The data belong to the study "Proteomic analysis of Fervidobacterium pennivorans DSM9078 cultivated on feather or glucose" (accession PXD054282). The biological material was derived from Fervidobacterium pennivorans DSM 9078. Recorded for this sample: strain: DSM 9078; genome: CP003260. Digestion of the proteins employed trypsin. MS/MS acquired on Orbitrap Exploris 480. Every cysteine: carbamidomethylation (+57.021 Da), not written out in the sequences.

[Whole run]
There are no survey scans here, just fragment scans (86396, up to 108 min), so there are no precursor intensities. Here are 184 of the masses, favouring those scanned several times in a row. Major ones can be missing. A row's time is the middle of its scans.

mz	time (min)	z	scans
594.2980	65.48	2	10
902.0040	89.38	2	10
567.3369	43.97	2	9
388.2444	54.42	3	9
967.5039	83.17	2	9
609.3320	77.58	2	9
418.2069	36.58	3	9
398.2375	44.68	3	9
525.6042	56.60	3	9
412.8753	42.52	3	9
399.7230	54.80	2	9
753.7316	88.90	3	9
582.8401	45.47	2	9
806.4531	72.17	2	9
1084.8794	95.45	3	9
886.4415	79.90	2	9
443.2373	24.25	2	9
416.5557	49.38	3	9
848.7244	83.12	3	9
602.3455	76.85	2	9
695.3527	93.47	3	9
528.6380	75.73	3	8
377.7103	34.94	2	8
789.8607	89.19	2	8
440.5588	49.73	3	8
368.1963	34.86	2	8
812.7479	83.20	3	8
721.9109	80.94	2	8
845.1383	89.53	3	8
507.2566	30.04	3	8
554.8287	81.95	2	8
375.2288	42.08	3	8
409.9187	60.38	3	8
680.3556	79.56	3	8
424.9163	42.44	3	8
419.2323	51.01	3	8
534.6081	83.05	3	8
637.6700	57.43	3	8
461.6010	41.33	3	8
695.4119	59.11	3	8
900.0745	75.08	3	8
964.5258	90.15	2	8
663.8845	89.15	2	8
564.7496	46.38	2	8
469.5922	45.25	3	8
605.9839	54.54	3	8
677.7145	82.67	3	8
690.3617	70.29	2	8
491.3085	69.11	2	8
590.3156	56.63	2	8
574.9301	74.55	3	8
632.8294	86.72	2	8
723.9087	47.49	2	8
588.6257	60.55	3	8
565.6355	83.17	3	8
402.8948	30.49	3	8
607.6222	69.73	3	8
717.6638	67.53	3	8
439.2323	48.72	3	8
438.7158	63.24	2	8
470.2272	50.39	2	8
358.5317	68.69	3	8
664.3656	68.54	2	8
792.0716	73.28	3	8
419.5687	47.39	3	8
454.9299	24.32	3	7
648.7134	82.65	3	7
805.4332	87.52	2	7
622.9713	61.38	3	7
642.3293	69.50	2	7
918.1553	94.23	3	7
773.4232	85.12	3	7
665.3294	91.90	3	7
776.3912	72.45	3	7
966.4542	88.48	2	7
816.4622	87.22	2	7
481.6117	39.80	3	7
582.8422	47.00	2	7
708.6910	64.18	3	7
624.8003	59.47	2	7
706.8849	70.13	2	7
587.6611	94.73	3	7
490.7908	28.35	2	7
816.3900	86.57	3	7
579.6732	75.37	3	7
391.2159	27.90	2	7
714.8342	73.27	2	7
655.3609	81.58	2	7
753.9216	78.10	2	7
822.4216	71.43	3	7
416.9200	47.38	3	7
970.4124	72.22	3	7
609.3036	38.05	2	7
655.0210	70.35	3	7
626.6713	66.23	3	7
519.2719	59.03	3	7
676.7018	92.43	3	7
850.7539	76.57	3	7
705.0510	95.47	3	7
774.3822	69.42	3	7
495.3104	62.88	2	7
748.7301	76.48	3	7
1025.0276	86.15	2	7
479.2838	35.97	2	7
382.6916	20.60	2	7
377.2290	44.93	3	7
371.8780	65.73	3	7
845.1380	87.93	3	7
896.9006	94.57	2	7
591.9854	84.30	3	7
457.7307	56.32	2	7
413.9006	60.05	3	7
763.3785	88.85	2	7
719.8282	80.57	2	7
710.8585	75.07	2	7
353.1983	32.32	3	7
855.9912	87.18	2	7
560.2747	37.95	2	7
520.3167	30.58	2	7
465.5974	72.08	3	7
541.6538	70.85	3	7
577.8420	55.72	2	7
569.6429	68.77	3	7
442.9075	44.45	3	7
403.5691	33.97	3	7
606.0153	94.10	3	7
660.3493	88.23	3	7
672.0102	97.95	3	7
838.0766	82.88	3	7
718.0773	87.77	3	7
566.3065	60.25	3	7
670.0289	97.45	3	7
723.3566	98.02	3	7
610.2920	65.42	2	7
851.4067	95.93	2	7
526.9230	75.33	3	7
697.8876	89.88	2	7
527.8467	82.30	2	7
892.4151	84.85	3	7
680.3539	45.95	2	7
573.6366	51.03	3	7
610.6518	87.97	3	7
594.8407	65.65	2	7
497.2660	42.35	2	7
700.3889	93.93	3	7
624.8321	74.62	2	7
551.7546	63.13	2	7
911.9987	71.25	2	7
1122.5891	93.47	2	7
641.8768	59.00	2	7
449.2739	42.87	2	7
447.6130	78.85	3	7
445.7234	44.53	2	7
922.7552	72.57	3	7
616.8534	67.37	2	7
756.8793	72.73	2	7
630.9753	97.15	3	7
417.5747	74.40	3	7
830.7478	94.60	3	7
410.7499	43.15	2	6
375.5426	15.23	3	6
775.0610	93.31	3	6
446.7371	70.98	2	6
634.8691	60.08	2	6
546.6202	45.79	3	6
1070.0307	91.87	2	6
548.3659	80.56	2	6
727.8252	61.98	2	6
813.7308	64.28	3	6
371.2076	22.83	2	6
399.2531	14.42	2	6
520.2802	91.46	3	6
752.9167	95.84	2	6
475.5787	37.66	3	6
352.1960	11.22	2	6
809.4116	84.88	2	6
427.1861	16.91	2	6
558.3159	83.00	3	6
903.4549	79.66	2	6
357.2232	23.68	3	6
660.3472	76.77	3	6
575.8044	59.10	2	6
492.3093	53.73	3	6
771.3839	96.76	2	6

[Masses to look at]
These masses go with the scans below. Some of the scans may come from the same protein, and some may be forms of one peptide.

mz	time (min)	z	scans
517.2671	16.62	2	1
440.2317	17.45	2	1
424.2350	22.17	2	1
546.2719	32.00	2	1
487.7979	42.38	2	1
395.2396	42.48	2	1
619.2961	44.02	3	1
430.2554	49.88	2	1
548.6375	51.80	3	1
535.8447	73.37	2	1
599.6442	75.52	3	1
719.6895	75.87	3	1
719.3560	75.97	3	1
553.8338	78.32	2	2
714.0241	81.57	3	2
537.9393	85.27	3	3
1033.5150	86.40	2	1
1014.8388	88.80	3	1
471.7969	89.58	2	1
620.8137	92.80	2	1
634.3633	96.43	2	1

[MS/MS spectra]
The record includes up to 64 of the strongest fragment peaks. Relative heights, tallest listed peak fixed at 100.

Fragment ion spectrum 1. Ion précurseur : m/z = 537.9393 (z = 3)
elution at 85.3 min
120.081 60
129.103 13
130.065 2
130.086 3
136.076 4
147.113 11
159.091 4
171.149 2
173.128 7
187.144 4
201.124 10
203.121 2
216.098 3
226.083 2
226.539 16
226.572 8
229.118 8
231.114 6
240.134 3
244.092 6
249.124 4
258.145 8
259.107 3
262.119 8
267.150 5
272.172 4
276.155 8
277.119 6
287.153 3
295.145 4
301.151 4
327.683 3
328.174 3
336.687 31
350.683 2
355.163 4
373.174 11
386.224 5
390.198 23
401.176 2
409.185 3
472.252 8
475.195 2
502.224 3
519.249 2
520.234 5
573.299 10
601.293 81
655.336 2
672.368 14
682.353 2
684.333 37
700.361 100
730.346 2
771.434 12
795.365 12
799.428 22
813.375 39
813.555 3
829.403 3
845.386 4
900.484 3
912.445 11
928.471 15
Best hit: SLRDEVVEFFNEK (0.99)
Source protein: Ribosomal silencing factor RsfS (rsfS, H9UBI3)
Annotation: 147.113 y1, 276.155 y2, 390.198 y3, 684.333 y5, 813.375 y6, 912.445 y7, 201.124 b2, 472.252 b4, 601.293 b5, 301.151 b5++, 700.361 b6, 350.683 b6++, 799.428 b7, 928.471 b8, 129.103 y1-H2O, 130.086 y1-NH3, 258.145 y2-H2O, 373.174 y3-NH3, 520.234 y4-NH3, 795.365 y6-H2O, 682.353 b6-H2O, 173.128 a2, 573.299 a5, 672.368 a6, 771.434 a7, 216.098 int(NE-CO), 226.083 int(NE-H2O), 229.118 int(EV), 244.092 int(NE), 249.124 int(EF-CO), 259.107 int(EF-H2O), 262.119 int(FN), 267.150 int(FF-CO), 277.119 int(EF), 295.145 int(FF), 401.176 int(RDE), 409.185 int(FFN), 120.081 immonium F

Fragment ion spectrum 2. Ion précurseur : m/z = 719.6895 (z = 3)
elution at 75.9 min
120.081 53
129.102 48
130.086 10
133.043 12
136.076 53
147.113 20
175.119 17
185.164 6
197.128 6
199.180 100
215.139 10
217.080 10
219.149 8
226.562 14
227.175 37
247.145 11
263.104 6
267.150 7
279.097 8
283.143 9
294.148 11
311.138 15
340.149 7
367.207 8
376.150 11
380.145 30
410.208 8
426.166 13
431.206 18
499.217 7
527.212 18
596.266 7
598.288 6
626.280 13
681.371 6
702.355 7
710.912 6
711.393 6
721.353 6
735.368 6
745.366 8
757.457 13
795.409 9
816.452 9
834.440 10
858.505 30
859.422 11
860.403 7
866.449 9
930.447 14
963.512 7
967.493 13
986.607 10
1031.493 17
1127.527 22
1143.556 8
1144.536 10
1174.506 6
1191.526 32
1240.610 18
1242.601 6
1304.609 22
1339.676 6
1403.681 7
Best hit: LLTDYFVICTANSNIHM[Oxidation]K with an M+1 precursor (0.99)
Source protein: Ribosomal silencing factor RsfS (rsfS, H9UBI3)
Annotation: 147.113 y1, 294.148 y2, 431.206 y3, 745.366 y6, 930.447 y8, 1031.493 y9, 1191.526 y10, 596.266 y10++, 1304.609 y11, 1403.681 y12, 227.175 b2, 129.102 y1-H2O, 130.086 y1-NH3, 367.207 y3-CH4SO, 681.371 y6-CH4SO, 795.409 y7-CH4SO, 866.449 y8-CH4SO, 967.493 y9-CH4SO, 1127.527 y10-CH4SO, 1174.506 y10-NH3, 1240.610 y11-CH4SO, 1339.676 y12-CH4SO, 735.368 b6-H2O, 834.440 b7-H2O, 199.180 a2, 197.128 int(LT-H2O), 215.139 int(LT), 219.149 int(FV-CO), 247.145 int(FV), 279.097 int(DY), 283.143 int(YF-CO), 311.138 int(YF), 380.145 int(TDY), 410.208 int(YFV), 426.166 int(DYF), 527.212 int(TDYF), 120.081 immonium F, 133.043 immonium C(cam), 136.076 immonium Y

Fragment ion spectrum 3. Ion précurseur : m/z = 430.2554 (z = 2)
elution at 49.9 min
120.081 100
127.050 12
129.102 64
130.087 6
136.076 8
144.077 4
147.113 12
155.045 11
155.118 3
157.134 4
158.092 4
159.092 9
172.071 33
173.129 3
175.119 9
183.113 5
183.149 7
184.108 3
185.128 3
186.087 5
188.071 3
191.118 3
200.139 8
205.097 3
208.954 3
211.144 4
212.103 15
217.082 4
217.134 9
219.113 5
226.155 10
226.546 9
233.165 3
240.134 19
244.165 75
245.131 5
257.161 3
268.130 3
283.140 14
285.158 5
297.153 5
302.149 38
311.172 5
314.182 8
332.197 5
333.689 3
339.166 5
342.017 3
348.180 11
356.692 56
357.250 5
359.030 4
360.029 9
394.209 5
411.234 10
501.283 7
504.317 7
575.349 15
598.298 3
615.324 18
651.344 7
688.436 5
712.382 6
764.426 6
Best hit: GNIAFIPK (0.99)
Source protein: Uncharacterized protein (Ferpe_1618, H9UDT4)
Annotation: 147.113 y1, 244.165 y2, 357.250 y3, 504.317 y4, 575.349 y5, 688.436 y6, 172.071 b2, 285.158 b3, 129.102 y1-H2O, 130.087 y1-NH3, 226.155 y2-H2O, 155.045 b2-NH3, 268.130 b3-NH3, 339.166 b4-NH3, 144.077 a2, 257.161 a3, 332.197 int(IAF), 120.081 immonium F

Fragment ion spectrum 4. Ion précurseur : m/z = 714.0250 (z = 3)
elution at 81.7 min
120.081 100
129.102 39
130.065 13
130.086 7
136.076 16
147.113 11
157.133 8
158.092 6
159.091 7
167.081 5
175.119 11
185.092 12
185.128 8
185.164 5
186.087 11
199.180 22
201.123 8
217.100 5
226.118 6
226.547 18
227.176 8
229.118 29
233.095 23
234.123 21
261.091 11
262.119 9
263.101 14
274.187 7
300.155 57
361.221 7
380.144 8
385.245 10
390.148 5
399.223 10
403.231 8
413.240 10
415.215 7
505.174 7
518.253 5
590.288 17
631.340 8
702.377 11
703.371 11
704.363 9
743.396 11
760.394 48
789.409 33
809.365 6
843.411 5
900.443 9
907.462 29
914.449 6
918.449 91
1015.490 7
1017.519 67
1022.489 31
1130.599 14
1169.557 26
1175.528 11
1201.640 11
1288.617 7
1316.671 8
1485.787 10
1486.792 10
Best hit: LLTDYFVICTANSNIHMK (0.90)
Source protein: Ribosomal silencing factor RsfS (rsfS, H9UBI3)
Annotation: 147.113 y1, 415.215 y3, 843.411 y7, 914.449 y8, 1015.490 y9, 1175.528 y10, 1288.617 y11, 227.176 b2, 129.102 y1-H2O, 130.086 y1-NH3, 199.180 a2, 120.081 immonium F, 136.076 immonium Y

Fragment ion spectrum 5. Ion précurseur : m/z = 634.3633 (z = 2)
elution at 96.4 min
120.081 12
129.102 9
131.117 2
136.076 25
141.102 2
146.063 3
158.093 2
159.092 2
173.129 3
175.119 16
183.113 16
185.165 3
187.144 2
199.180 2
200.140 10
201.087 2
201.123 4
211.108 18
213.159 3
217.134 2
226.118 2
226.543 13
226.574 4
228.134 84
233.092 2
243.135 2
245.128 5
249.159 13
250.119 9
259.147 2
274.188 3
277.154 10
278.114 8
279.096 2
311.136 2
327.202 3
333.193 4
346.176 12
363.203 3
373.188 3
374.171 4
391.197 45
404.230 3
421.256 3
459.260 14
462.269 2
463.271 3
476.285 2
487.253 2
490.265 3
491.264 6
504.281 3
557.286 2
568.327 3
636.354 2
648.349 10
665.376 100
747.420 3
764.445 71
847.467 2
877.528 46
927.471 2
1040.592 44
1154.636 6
Best hit: LNYIVPFFVR (0.99)
Source protein: Uncharacterized protein (Ferpe_1618, H9UDT4)
Annotation: 175.119 y1, 274.188 y2, 421.256 y3, 568.327 y4, 665.376 y5, 333.193 y5++, 764.445 y6, 877.528 y7, 1040.592 y8, 1154.636 y9, 228.134 b2, 391.197 b3, 504.281 b4, 847.467 b7, 158.093 y1-NH3, 404.230 y3-NH3, 648.349 y5-NH3, 747.420 y6-NH3, 211.108 b2-NH3, 373.188 b3-H2O, 374.171 b3-NH3, 487.253 b4-NH3, 200.140 a2, 363.203 a3, 476.285 a4, 185.165 int(IV-CO), 213.159 int(IV), 217.134 int(PF-CO), 245.128 int(PF), 249.159 int(YI-CO), 250.119 int(NY-CO), 277.154 int(YI), 278.114 int(NY), 490.265 int(NYIV), 491.264 int(VPFF), 120.081 immonium F, 136.076 immonium Y

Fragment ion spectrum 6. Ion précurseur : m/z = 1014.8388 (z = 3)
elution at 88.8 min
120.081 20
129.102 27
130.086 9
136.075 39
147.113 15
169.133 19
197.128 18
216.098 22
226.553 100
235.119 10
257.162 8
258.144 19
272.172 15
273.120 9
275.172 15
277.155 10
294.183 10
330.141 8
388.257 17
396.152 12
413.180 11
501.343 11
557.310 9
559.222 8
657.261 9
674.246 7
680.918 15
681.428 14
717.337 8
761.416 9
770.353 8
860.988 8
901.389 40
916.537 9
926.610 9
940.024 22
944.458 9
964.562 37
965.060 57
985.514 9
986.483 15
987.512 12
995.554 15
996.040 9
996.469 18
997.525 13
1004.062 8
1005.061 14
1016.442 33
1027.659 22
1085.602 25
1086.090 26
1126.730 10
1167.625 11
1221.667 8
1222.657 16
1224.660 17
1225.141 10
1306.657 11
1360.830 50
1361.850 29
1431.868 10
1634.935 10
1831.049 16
Best hit: unidentified

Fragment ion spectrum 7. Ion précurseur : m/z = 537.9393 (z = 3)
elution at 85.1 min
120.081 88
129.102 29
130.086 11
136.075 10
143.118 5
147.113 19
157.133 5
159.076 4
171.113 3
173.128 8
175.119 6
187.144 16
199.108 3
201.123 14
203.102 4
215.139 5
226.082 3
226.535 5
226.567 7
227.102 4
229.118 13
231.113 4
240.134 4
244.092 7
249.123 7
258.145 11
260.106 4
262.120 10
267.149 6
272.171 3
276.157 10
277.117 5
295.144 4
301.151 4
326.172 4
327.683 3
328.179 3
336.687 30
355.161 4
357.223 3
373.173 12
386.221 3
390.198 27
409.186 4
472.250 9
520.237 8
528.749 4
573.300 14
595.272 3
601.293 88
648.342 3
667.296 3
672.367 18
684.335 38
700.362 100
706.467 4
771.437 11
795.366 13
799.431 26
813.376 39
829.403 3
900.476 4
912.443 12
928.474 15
Same precursor as scan 1 and at about the same time. Shared peaks include scan 1's b7, b8, y1, y2, y3, y5, y6 and y7.
Best hit: SLRDEVVEFFNEK (0.99)
Source protein: Ribosomal silencing factor RsfS (rsfS, H9UBI3)
Annotation: 147.113 y1, 276.157 y2, 390.198 y3, 684.335 y5, 813.376 y6, 912.443 y7, 201.123 b2, 357.223 b3, 472.250 b4, 601.293 b5, 301.151 b5++, 700.362 b6, 799.431 b7, 928.474 b8, 129.102 y1-H2O, 130.086 y1-NH3, 258.145 y2-H2O, 373.173 y3-NH3, 520.237 y4-NH3, 795.366 y6-H2O, 173.128 a2, 573.300 a5, 672.367 a6, 771.437 a7, 900.476 a8, 226.082 int(NE-H2O), 229.118 int(EV), 244.092 int(NE), 249.123 int(EF-CO), 262.120 int(FN), 267.149 int(FF-CO), 277.117 int(EF), 295.144 int(FF), 409.186 int(FFN), 120.081 immonium F

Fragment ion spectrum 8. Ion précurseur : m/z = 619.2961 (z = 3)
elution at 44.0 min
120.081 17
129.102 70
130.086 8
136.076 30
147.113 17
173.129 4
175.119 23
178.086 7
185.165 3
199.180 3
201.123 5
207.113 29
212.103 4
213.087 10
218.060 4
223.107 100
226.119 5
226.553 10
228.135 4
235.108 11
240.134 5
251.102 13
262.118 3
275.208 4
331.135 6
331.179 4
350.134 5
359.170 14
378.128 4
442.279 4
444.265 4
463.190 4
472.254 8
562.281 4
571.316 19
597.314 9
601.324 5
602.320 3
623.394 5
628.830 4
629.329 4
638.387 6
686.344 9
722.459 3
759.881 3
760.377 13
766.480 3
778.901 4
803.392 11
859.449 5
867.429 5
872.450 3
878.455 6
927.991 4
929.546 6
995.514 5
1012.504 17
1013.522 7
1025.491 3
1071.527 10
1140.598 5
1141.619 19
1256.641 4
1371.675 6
Best hit: SYSFDDPDYKYSLKK (0.99)
Source protein: Uncharacterized protein (Ferpe_1618, H9UDT4)
Annotation: 147.113 y1, 275.208 y2, 638.387 y5, 766.480 y6, 929.546 y7, 1141.619 y9, 571.316 y9++, 1256.641 y10, 628.830 y10++, 1371.675 y11, 686.344 y11++, 759.881 y12++, 803.392 y13++, 251.102 b2, 129.102 y1-H2O, 130.086 y1-NH3, 223.107 a2, 173.129 int(SL-CO), 201.123 int(SL), 207.113 int(SF-CO), 213.087 int(DP), 235.108 int(SF), 350.134 int(SFD), 378.128 int(FDD), 120.081 immonium F, 136.076 immonium Y, 629.329 y10++ 13C

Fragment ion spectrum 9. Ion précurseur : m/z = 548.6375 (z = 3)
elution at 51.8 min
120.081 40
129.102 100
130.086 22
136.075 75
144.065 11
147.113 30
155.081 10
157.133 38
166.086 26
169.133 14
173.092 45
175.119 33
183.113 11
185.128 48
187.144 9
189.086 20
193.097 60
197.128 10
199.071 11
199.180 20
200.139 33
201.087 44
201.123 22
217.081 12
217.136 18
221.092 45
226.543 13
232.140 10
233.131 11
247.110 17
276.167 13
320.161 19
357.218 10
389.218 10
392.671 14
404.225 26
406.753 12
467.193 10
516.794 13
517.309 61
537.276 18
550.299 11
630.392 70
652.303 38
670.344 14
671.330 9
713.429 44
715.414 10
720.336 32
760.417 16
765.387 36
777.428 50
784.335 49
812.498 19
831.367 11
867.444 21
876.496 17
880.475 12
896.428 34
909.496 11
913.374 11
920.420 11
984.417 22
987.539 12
Best hit: unknown
Some peaks fit a peptide that may have been co-isolated: GYVM[Oxidation]ILQTR, charge 2, m/z 548.79; its peaks: 175.119 y1, 221.092 b2, 276.167 y2, 320.161 b3, 404.225 y3, 467.193 b4, 517.309 y4, 630.392 y5, 777.428 y6, 876.496 y7

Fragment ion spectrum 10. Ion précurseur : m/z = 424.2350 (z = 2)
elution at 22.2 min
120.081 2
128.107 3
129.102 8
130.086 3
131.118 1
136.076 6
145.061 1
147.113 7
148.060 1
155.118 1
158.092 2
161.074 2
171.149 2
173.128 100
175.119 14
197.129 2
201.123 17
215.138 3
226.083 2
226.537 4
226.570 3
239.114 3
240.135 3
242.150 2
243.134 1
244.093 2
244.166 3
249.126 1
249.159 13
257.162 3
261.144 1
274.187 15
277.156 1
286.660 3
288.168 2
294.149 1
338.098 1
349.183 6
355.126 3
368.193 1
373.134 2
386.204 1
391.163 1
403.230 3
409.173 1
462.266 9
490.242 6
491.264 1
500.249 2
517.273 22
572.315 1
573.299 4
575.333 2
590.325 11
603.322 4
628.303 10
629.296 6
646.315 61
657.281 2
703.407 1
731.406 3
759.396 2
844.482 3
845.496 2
Best hit: GSIQISSR (0.90)
Source protein: Uncharacterized protein (Ferpe_1618, H9UDT4)
Annotation: 175.119 y1, 349.183 y3, 462.266 y4, 590.325 y5, 703.407 y6, 145.061 b2, 386.204 b4, 158.092 y1-NH3, 572.315 y5-H2O, 573.299 y5-NH3, 286.660 y5-H2O++, 240.135 b3-H2O, 368.193 b4-H2O

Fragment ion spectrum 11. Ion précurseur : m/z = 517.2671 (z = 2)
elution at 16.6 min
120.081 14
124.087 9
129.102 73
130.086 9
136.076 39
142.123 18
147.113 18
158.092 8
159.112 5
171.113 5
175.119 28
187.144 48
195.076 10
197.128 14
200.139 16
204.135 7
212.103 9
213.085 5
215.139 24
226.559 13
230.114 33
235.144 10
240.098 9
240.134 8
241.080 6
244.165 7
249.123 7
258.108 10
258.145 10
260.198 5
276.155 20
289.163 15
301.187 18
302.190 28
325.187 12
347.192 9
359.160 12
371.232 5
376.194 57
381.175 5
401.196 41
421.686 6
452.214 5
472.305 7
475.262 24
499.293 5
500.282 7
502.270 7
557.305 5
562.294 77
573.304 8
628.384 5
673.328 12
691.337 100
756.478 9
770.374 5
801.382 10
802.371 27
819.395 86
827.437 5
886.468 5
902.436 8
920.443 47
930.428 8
Best hit: ITQESVSGGR (0.99)
Source protein: Uncharacterized protein (Ferpe_1618, H9UDT4)
Annotation: 175.119 y1, 289.163 y3, 376.194 y4, 475.262 y5, 562.294 y6, 691.337 y7, 819.395 y8, 920.443 y9, 215.139 b2, 158.092 y1-NH3, 673.328 y7-H2O, 801.382 y8-H2O, 802.371 y8-NH3, 401.196 y8-H2O++, 902.436 y9-H2O, 452.214 y9-NH3++, 197.128 b2-H2O, 325.187 b3-H2O, 187.144 a2, 212.103 int(TQ-H2O), 230.114 int(TQ), 240.098 int(QE-H2O), 258.108 int(QE)

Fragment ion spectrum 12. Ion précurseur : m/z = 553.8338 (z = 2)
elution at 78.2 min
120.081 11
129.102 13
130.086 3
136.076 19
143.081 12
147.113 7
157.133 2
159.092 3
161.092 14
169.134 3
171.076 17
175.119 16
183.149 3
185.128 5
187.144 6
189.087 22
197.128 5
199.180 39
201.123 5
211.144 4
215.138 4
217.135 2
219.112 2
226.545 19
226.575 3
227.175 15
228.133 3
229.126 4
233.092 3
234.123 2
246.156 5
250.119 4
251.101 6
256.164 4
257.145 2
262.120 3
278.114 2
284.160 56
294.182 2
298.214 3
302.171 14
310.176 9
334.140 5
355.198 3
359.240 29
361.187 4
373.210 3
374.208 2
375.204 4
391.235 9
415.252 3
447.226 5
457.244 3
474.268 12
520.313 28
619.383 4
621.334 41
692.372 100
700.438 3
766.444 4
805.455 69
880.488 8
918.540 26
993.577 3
Best hit: ILNFVPIYK (0.99)
Source protein: ABC-2 type transporter (Ferpe_1817, H9UEC5)
Annotation: 147.113 y1, 310.176 y2, 520.313 y4, 619.383 y5, 766.444 y6, 880.488 y7, 993.577 y8, 227.175 b2, 129.102 y1-H2O, 130.086 y1-NH3, 199.180 a2, 361.187 int(NFV), 374.208 int(PIY), 375.204 int(LNF), 120.081 immonium F, 136.076 immonium Y
Probable second peptide in the scan: STLLAFDIAR, charge 2, m/z 553.81; its peaks: 175.119 y1, 189.087 b2, 246.156 y2, 302.171 b3, 359.240 y3, 415.252 b4, 474.268 y4, 621.334 y5, 692.372 y6, 805.455 y7, 918.540 y8

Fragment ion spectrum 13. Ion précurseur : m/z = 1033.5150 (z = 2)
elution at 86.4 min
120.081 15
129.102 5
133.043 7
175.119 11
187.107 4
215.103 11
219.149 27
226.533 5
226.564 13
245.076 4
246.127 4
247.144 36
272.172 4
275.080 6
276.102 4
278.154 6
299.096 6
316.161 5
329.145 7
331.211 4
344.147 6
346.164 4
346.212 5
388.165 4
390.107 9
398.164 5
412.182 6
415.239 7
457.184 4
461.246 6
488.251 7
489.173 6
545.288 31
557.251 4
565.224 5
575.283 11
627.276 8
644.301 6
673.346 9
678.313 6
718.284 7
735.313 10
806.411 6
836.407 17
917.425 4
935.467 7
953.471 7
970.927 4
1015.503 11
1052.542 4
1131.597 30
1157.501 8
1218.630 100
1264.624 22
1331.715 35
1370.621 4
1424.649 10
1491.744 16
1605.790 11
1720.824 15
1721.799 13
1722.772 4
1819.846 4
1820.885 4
Best hit: no reliable match

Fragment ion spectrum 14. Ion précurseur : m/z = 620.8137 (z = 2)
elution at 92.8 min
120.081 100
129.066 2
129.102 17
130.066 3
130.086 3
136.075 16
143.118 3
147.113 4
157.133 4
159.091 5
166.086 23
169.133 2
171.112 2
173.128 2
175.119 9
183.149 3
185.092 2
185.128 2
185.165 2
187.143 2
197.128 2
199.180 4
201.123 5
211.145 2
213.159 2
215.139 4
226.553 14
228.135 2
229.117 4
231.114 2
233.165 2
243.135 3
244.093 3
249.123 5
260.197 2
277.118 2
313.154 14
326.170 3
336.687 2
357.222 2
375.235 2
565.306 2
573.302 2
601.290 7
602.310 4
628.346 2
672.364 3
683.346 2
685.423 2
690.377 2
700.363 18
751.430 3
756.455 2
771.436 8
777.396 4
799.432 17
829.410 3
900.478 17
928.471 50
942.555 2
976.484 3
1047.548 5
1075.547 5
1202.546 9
Against scan 1, the neutral mass is about 371.18 Da lighter. The peaks in common include scan 1's b2, b5, b6, b7 and b8. Moved by the same mass: that scan's y5 to 313.154 (y2 here).
Best hit: SLRDEVVEFF (0.99)
Source protein: Ribosomal silencing factor RsfS (rsfS, H9UBI3)
Annotation: 166.086 y1, 313.154 y2, 201.123 b2, 357.222 b3, 601.290 b5, 700.363 b6, 799.432 b7, 928.471 b8, 1075.547 b9, 683.346 b6-NH3, 173.128 a2, 573.302 a5, 672.364 a6, 771.436 a7, 900.478 a8, 1047.548 a9, 229.117 int(EV), 249.123 int(EF-CO), 277.118 int(EF), 120.081 immonium F

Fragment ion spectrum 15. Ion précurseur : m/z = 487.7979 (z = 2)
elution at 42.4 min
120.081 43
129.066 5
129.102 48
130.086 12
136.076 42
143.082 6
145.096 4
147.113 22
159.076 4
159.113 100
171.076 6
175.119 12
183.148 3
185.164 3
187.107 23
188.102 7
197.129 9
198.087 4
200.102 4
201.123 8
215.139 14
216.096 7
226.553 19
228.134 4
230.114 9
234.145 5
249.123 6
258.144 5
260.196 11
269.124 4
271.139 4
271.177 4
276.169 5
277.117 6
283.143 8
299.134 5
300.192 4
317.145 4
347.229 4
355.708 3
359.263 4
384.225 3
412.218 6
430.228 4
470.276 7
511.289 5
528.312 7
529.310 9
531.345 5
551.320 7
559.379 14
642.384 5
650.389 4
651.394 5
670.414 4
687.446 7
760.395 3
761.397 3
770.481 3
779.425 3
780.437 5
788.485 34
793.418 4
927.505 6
Best hit: SVTQSLVLK (0.99)
Source protein: Uncharacterized protein (Ferpe_1618, H9UDT4)
Annotation: 147.113 y1, 260.196 y2, 359.263 y3, 559.379 y5, 687.446 y6, 788.485 y7, 187.107 b2, 129.102 y1-H2O, 130.086 y1-NH3, 670.414 y6-NH3, 770.481 y7-H2O, 159.113 a2, 299.134 int(TQS-H2O), 300.192 int(SLV), 317.145 int(TQS), 430.228 int(TQSL)

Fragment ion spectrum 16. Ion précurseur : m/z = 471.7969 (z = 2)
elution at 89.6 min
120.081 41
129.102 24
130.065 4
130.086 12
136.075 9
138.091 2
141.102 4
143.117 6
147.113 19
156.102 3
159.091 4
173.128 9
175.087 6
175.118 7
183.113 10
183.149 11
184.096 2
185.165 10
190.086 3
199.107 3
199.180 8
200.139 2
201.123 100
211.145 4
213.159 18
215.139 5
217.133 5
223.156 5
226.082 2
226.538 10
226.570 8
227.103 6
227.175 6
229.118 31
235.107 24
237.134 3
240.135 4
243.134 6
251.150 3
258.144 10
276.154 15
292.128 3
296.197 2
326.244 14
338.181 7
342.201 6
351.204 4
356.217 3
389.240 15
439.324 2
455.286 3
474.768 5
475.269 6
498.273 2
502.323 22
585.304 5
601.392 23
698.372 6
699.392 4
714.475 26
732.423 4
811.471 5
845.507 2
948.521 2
Best hit: DLLVLLEK (0.99)
Source protein: Ribosomal silencing factor RsfS (rsfS, H9UBI3)
Annotation: 147.113 y1, 276.154 y2, 389.240 y3, 502.323 y4, 601.392 y5, 714.475 y6, 229.118 b2, 342.201 b3, 129.102 y1-H2O, 130.086 y1-NH3, 258.144 y2-H2O, 201.123 a2, 185.165 int(LV-CO), 199.180 int(LL-CO), 213.159 int(LV), 215.139 int(LE-CO), 227.175 int(LL), 243.134 int(LE), 326.244 int(LLV), 356.217 int(LLE), 455.286 int(VLLE)
Probable second peptide in the scan: DFTVHIISFGFK, charge 3, m/z 470.92; its peaks: 351.204 y3, 498.273 y4, 585.304 y5, 811.471 y7

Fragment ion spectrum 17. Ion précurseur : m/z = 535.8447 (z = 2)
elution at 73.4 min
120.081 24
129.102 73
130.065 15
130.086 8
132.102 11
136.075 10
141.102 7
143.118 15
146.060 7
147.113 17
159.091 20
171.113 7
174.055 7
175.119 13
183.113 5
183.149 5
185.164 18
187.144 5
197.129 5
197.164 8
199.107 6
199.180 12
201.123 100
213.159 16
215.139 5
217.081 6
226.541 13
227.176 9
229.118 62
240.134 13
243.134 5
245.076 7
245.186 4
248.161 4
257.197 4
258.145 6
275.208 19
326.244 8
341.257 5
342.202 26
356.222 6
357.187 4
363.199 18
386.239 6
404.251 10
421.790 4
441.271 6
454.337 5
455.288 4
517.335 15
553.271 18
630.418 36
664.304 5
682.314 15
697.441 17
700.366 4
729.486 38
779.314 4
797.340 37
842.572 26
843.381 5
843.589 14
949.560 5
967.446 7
Compared with scan 16, this peptide measures about 128.10 Da heavier. The peaks in common include that scan's b2, b3 and y1. Shifted by that mass: that scan's y2 to 404.251 (y3 here), y3 to 517.335 (y4 here), y4 to 630.418 (y5 here), y5 to 729.486 (y6 here), y6 to 842.572 (y7 here).
Best hit: DLLVLLEKK (0.99)
Source protein: Ribosomal silencing factor RsfS (rsfS, H9UBI3)
Annotation: 147.113 y1, 275.208 y2, 404.251 y3, 517.335 y4, 630.418 y5, 729.486 y6, 842.572 y7, 421.790 y7++, 229.118 b2, 342.202 b3, 441.271 b4, 129.102 y1-H2O, 130.086 y1-NH3, 257.197 y2-H2O, 386.239 y3-H2O, 201.123 a2, 185.164 int(LV-CO), 199.180 int(LL-CO), 213.159 int(LV), 215.139 int(LE-CO), 227.176 int(LL), 240.134 int(EK-H2O), 243.134 int(LE), 258.145 int(EK), 326.244 int(LLV), 455.288 int(VLLE)

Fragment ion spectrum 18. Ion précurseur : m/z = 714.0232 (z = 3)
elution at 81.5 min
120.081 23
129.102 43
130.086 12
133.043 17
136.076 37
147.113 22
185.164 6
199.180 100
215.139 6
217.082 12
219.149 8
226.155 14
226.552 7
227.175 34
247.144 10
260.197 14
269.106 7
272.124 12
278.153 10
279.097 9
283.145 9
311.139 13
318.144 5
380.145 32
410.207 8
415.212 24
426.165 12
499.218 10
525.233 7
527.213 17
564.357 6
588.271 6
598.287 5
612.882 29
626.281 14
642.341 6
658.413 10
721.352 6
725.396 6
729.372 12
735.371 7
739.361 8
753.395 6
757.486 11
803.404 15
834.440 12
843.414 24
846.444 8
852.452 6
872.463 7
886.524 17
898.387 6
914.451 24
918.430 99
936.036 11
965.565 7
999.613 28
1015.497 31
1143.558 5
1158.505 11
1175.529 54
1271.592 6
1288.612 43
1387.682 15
The same precursor as scan 4 and at about the same time. The peaks in common include scan 4's b2, y1, y3, y7, y8, y9, y10 and y11.
Best hit: LLTDYFVICTANSNIHMK (0.99)
Source protein: Ribosomal silencing factor RsfS (rsfS, H9UBI3)
Annotation: 147.113 y1, 278.153 y2, 415.212 y3, 642.341 y5, 729.372 y6, 843.414 y7, 914.451 y8, 1015.497 y9, 1175.529 y10, 588.271 y10++, 1288.612 y11, 1387.682 y12, 227.175 b2, 852.452 b7, 129.102 y1-H2O, 130.086 y1-NH3, 1158.505 y10-NH3, 1271.592 y11-NH3, 735.371 b6-H2O, 834.440 b7-H2O, 199.180 a2, 215.139 int(LT), 217.082 int(TD), 219.149 int(FV-CO), 247.144 int(FV), 269.106 int(HM), 279.097 int(DY), 283.145 int(YF-CO), 311.139 int(YF), 380.145 int(TDY), 410.207 int(YFV), 426.165 int(DYF), 525.233 int(DYFV), 527.213 int(TDYF), 120.081 immonium F, 133.043 immonium C(cam), 136.076 immonium Y
Probable second peptide in the scan: DGVFLDRDPKLEVGELVLK, charge 3, m/z 714.73; its peaks: 260.197 y2, 272.124 b3, 658.413 y6, 757.486 y7, 803.404 b7, 886.524 y8, 918.430 b8, 999.613 y9

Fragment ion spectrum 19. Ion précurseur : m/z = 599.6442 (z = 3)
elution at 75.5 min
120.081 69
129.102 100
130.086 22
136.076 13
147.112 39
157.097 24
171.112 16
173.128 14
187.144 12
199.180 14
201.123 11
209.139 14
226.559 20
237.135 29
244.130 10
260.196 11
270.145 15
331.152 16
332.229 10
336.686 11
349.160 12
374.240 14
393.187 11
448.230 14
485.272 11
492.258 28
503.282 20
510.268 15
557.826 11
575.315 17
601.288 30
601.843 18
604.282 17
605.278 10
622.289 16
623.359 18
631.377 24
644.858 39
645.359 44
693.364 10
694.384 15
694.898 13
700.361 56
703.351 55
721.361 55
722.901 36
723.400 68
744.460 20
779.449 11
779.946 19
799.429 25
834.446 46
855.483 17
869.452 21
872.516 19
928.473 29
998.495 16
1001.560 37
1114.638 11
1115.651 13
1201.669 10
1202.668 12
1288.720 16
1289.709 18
Compared with scan 1, this peptide measures about 185.11 Da heavier. Shared peaks include that scan's b2, b5, b6, b7, b8 and y1. Moved by the same mass: scan 1's y3 to 575.315 (y5 here), y5 to 869.452 (y7 here), y6 to 998.495 (y8 here).
Best hit: SLRDEVVEFFNEKGK (0.99)
Source protein: Ribosomal silencing factor RsfS (rsfS, H9UBI3)
Annotation: 147.112 y1, 332.229 y3, 575.315 y5, 869.452 y7, 998.495 y8, 201.123 b2, 601.288 b5, 700.361 b6, 799.429 b7, 928.473 b8, 129.102 y1-H2O, 130.086 y1-NH3, 173.128 a2, 120.081 immonium F

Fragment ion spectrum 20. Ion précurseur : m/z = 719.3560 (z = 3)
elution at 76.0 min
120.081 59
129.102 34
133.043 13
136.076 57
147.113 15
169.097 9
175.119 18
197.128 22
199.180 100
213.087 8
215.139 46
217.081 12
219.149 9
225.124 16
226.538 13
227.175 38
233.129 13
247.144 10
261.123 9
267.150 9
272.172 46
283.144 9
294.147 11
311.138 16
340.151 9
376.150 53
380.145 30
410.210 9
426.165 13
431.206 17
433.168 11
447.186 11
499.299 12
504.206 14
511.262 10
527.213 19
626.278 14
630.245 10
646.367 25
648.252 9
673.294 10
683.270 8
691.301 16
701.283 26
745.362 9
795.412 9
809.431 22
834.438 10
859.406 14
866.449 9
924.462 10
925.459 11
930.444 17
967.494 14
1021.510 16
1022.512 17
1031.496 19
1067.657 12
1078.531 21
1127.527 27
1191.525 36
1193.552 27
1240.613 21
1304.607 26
Against scan 4, the neutral mass is about 15.99 Da heavier. The peaks in common include scan 4's b2 and y1. Moved by the same mass: that scan's y3 to 431.206, y7 to 859.406, y8 to 930.444, y9 to 1031.496, y10 to 1191.525.
Best hit: LLTDYFVICTANSNIHM[Oxidation]K (0.99)
Source protein: Ribosomal silencing factor RsfS (rsfS, H9UBI3)
Annotation: 147.113 y1, 294.147 y2, 431.206 y3, 745.362 y6, 859.406 y7, 930.444 y8, 1031.496 y9, 1191.525 y10, 1304.607 y11, 227.175 b2, 129.102 y1-H2O, 795.412 y7-CH4SO, 866.449 y8-CH4SO, 967.494 y9-CH4SO, 1127.527 y10-CH4SO, 1240.613 y11-CH4SO, 834.438 b7-H2O, 199.180 a2, 1078.531 prec++, 380.145 int(TDY), 410.210 int(YFV), 426.165 int(DYF), 527.213 int(TDYF), 120.081 immonium F, 133.043 immonium C(cam), 136.076 immonium Y

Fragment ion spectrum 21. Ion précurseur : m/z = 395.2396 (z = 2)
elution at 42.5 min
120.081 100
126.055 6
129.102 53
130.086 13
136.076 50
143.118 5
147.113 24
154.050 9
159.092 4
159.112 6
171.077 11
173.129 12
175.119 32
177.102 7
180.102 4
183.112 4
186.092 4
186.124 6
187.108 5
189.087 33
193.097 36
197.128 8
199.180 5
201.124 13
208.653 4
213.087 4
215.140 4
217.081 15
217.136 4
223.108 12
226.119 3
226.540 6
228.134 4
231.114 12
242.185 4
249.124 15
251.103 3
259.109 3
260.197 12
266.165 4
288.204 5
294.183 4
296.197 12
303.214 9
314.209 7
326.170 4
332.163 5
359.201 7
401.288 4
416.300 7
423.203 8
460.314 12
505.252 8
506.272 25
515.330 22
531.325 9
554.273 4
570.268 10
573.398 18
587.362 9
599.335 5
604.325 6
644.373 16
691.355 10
Best hit: SEISLIK (0.60)
Source protein: Ribosomal silencing factor RsfS (rsfS, H9UBI3), if the peptide is right
Annotation: 147.113 y1, 260.197 y2, 460.314 y4, 573.398 y5, 217.081 b2, 129.102 y1-H2O, 130.086 y1-NH3, 242.185 y2-H2O, 189.087 a2

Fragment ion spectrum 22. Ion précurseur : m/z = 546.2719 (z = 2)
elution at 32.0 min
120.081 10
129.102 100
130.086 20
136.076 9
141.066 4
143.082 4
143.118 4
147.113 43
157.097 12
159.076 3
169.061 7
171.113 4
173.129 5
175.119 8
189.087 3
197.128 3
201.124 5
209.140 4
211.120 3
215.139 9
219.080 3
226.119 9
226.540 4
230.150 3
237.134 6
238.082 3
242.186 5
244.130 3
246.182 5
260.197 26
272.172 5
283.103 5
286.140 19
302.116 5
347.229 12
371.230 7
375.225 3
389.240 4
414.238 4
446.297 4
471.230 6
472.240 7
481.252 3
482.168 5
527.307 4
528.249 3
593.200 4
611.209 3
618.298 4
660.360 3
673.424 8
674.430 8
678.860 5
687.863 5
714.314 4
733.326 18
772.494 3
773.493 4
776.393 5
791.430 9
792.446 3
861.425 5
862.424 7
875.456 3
Best hit: no peptide assigned

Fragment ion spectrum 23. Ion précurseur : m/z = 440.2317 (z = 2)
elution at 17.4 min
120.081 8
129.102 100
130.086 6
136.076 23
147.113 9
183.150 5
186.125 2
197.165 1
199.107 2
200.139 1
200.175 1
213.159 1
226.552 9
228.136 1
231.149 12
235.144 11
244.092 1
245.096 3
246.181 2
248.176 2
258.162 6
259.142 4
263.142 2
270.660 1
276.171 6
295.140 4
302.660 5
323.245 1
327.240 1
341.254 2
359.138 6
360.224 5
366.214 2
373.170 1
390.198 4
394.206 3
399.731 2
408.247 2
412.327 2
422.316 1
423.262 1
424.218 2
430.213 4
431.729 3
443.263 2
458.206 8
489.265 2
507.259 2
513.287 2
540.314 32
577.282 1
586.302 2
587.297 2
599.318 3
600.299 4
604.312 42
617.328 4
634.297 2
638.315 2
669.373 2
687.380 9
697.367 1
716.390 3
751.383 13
Best hit: YVQVNEK (0.99)
Source protein: Uncharacterized protein (Ferpe_1618, H9UDT4)
Annotation: 147.113 y1, 390.198 y3, 489.265 y4, 617.328 y5, 716.390 y6, 263.142 b2, 604.312 b5, 129.102 y1-H2O, 130.086 y1-NH3, 373.170 y3-NH3, 599.318 y5-H2O, 600.299 y5-NH3, 586.302 b5-H2O, 235.144 a2, 136.076 immonium Y
Probable second peptide in the scan: KFPM[Oxidation]NVK, charge 2, m/z 440.24; its peaks: 246.181 y2, 276.171 b2, 360.224 y3, 507.259 y4, 634.297 b5, 751.383 y6

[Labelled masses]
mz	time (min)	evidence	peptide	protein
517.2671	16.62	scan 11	ITQESVSGGR	Uncharacterized protein (H9UDT4)
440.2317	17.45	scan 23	YVQVNEK	Uncharacterized protein (H9UDT4)
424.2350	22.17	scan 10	GSIQISSR	Uncharacterized protein (H9UDT4)
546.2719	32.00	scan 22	unknown	-
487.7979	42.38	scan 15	SVTQSLVLK	Uncharacterized protein (H9UDT4)
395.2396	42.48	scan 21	SEISLIK (uncertain)	rsfS, if the peptide is right
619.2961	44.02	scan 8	SYSFDDPDYKYSLKK	Uncharacterized protein (H9UDT4)
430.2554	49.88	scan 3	GNIAFIPK	Uncharacterized protein (H9UDT4)
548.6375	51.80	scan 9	unknown	-
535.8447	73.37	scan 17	DLLVLLEKK	rsfS
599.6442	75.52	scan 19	SLRDEVVEFFNEKGK	rsfS
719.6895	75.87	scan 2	LLTDYFVICTANSNIHM[Oxidation]K with an M+1 precursor	rsfS
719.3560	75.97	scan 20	LLTDYFVICTANSNIHM[Oxidation]K	rsfS
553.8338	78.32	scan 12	ILNFVPIYK	ABC-2 type transporter (H9UEC5)
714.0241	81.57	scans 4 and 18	LLTDYFVICTANSNIHMK	rsfS
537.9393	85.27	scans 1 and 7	SLRDEVVEFFNEK	rsfS
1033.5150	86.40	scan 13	unknown	-
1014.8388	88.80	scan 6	unknown	-
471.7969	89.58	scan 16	DLLVLLEK	rsfS
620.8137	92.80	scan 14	SLRDEVVEFF	rsfS
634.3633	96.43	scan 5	LNYIVPFFVR	Uncharacterized protein (H9UDT4)

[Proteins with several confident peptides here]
- Scans 1, 2, 4, 7, 14, 16, 17, 18, 19 and 20: 6 peptides of Ribosomal silencing factor RsfS (rsfS, H9UBI3). These scans cover residues 15-23 and 38-70 of its 118 residues. Scan 21 may belong here too.
- Scans 3, 5, 8, 10, 11, 15 and 23: 7 peptides of Uncharacterized protein (Ferpe_1618, H9UDT4). These scans cover residues 67-88, 121-130, 135-144, 187-202 and 286-294 of its 455 residues.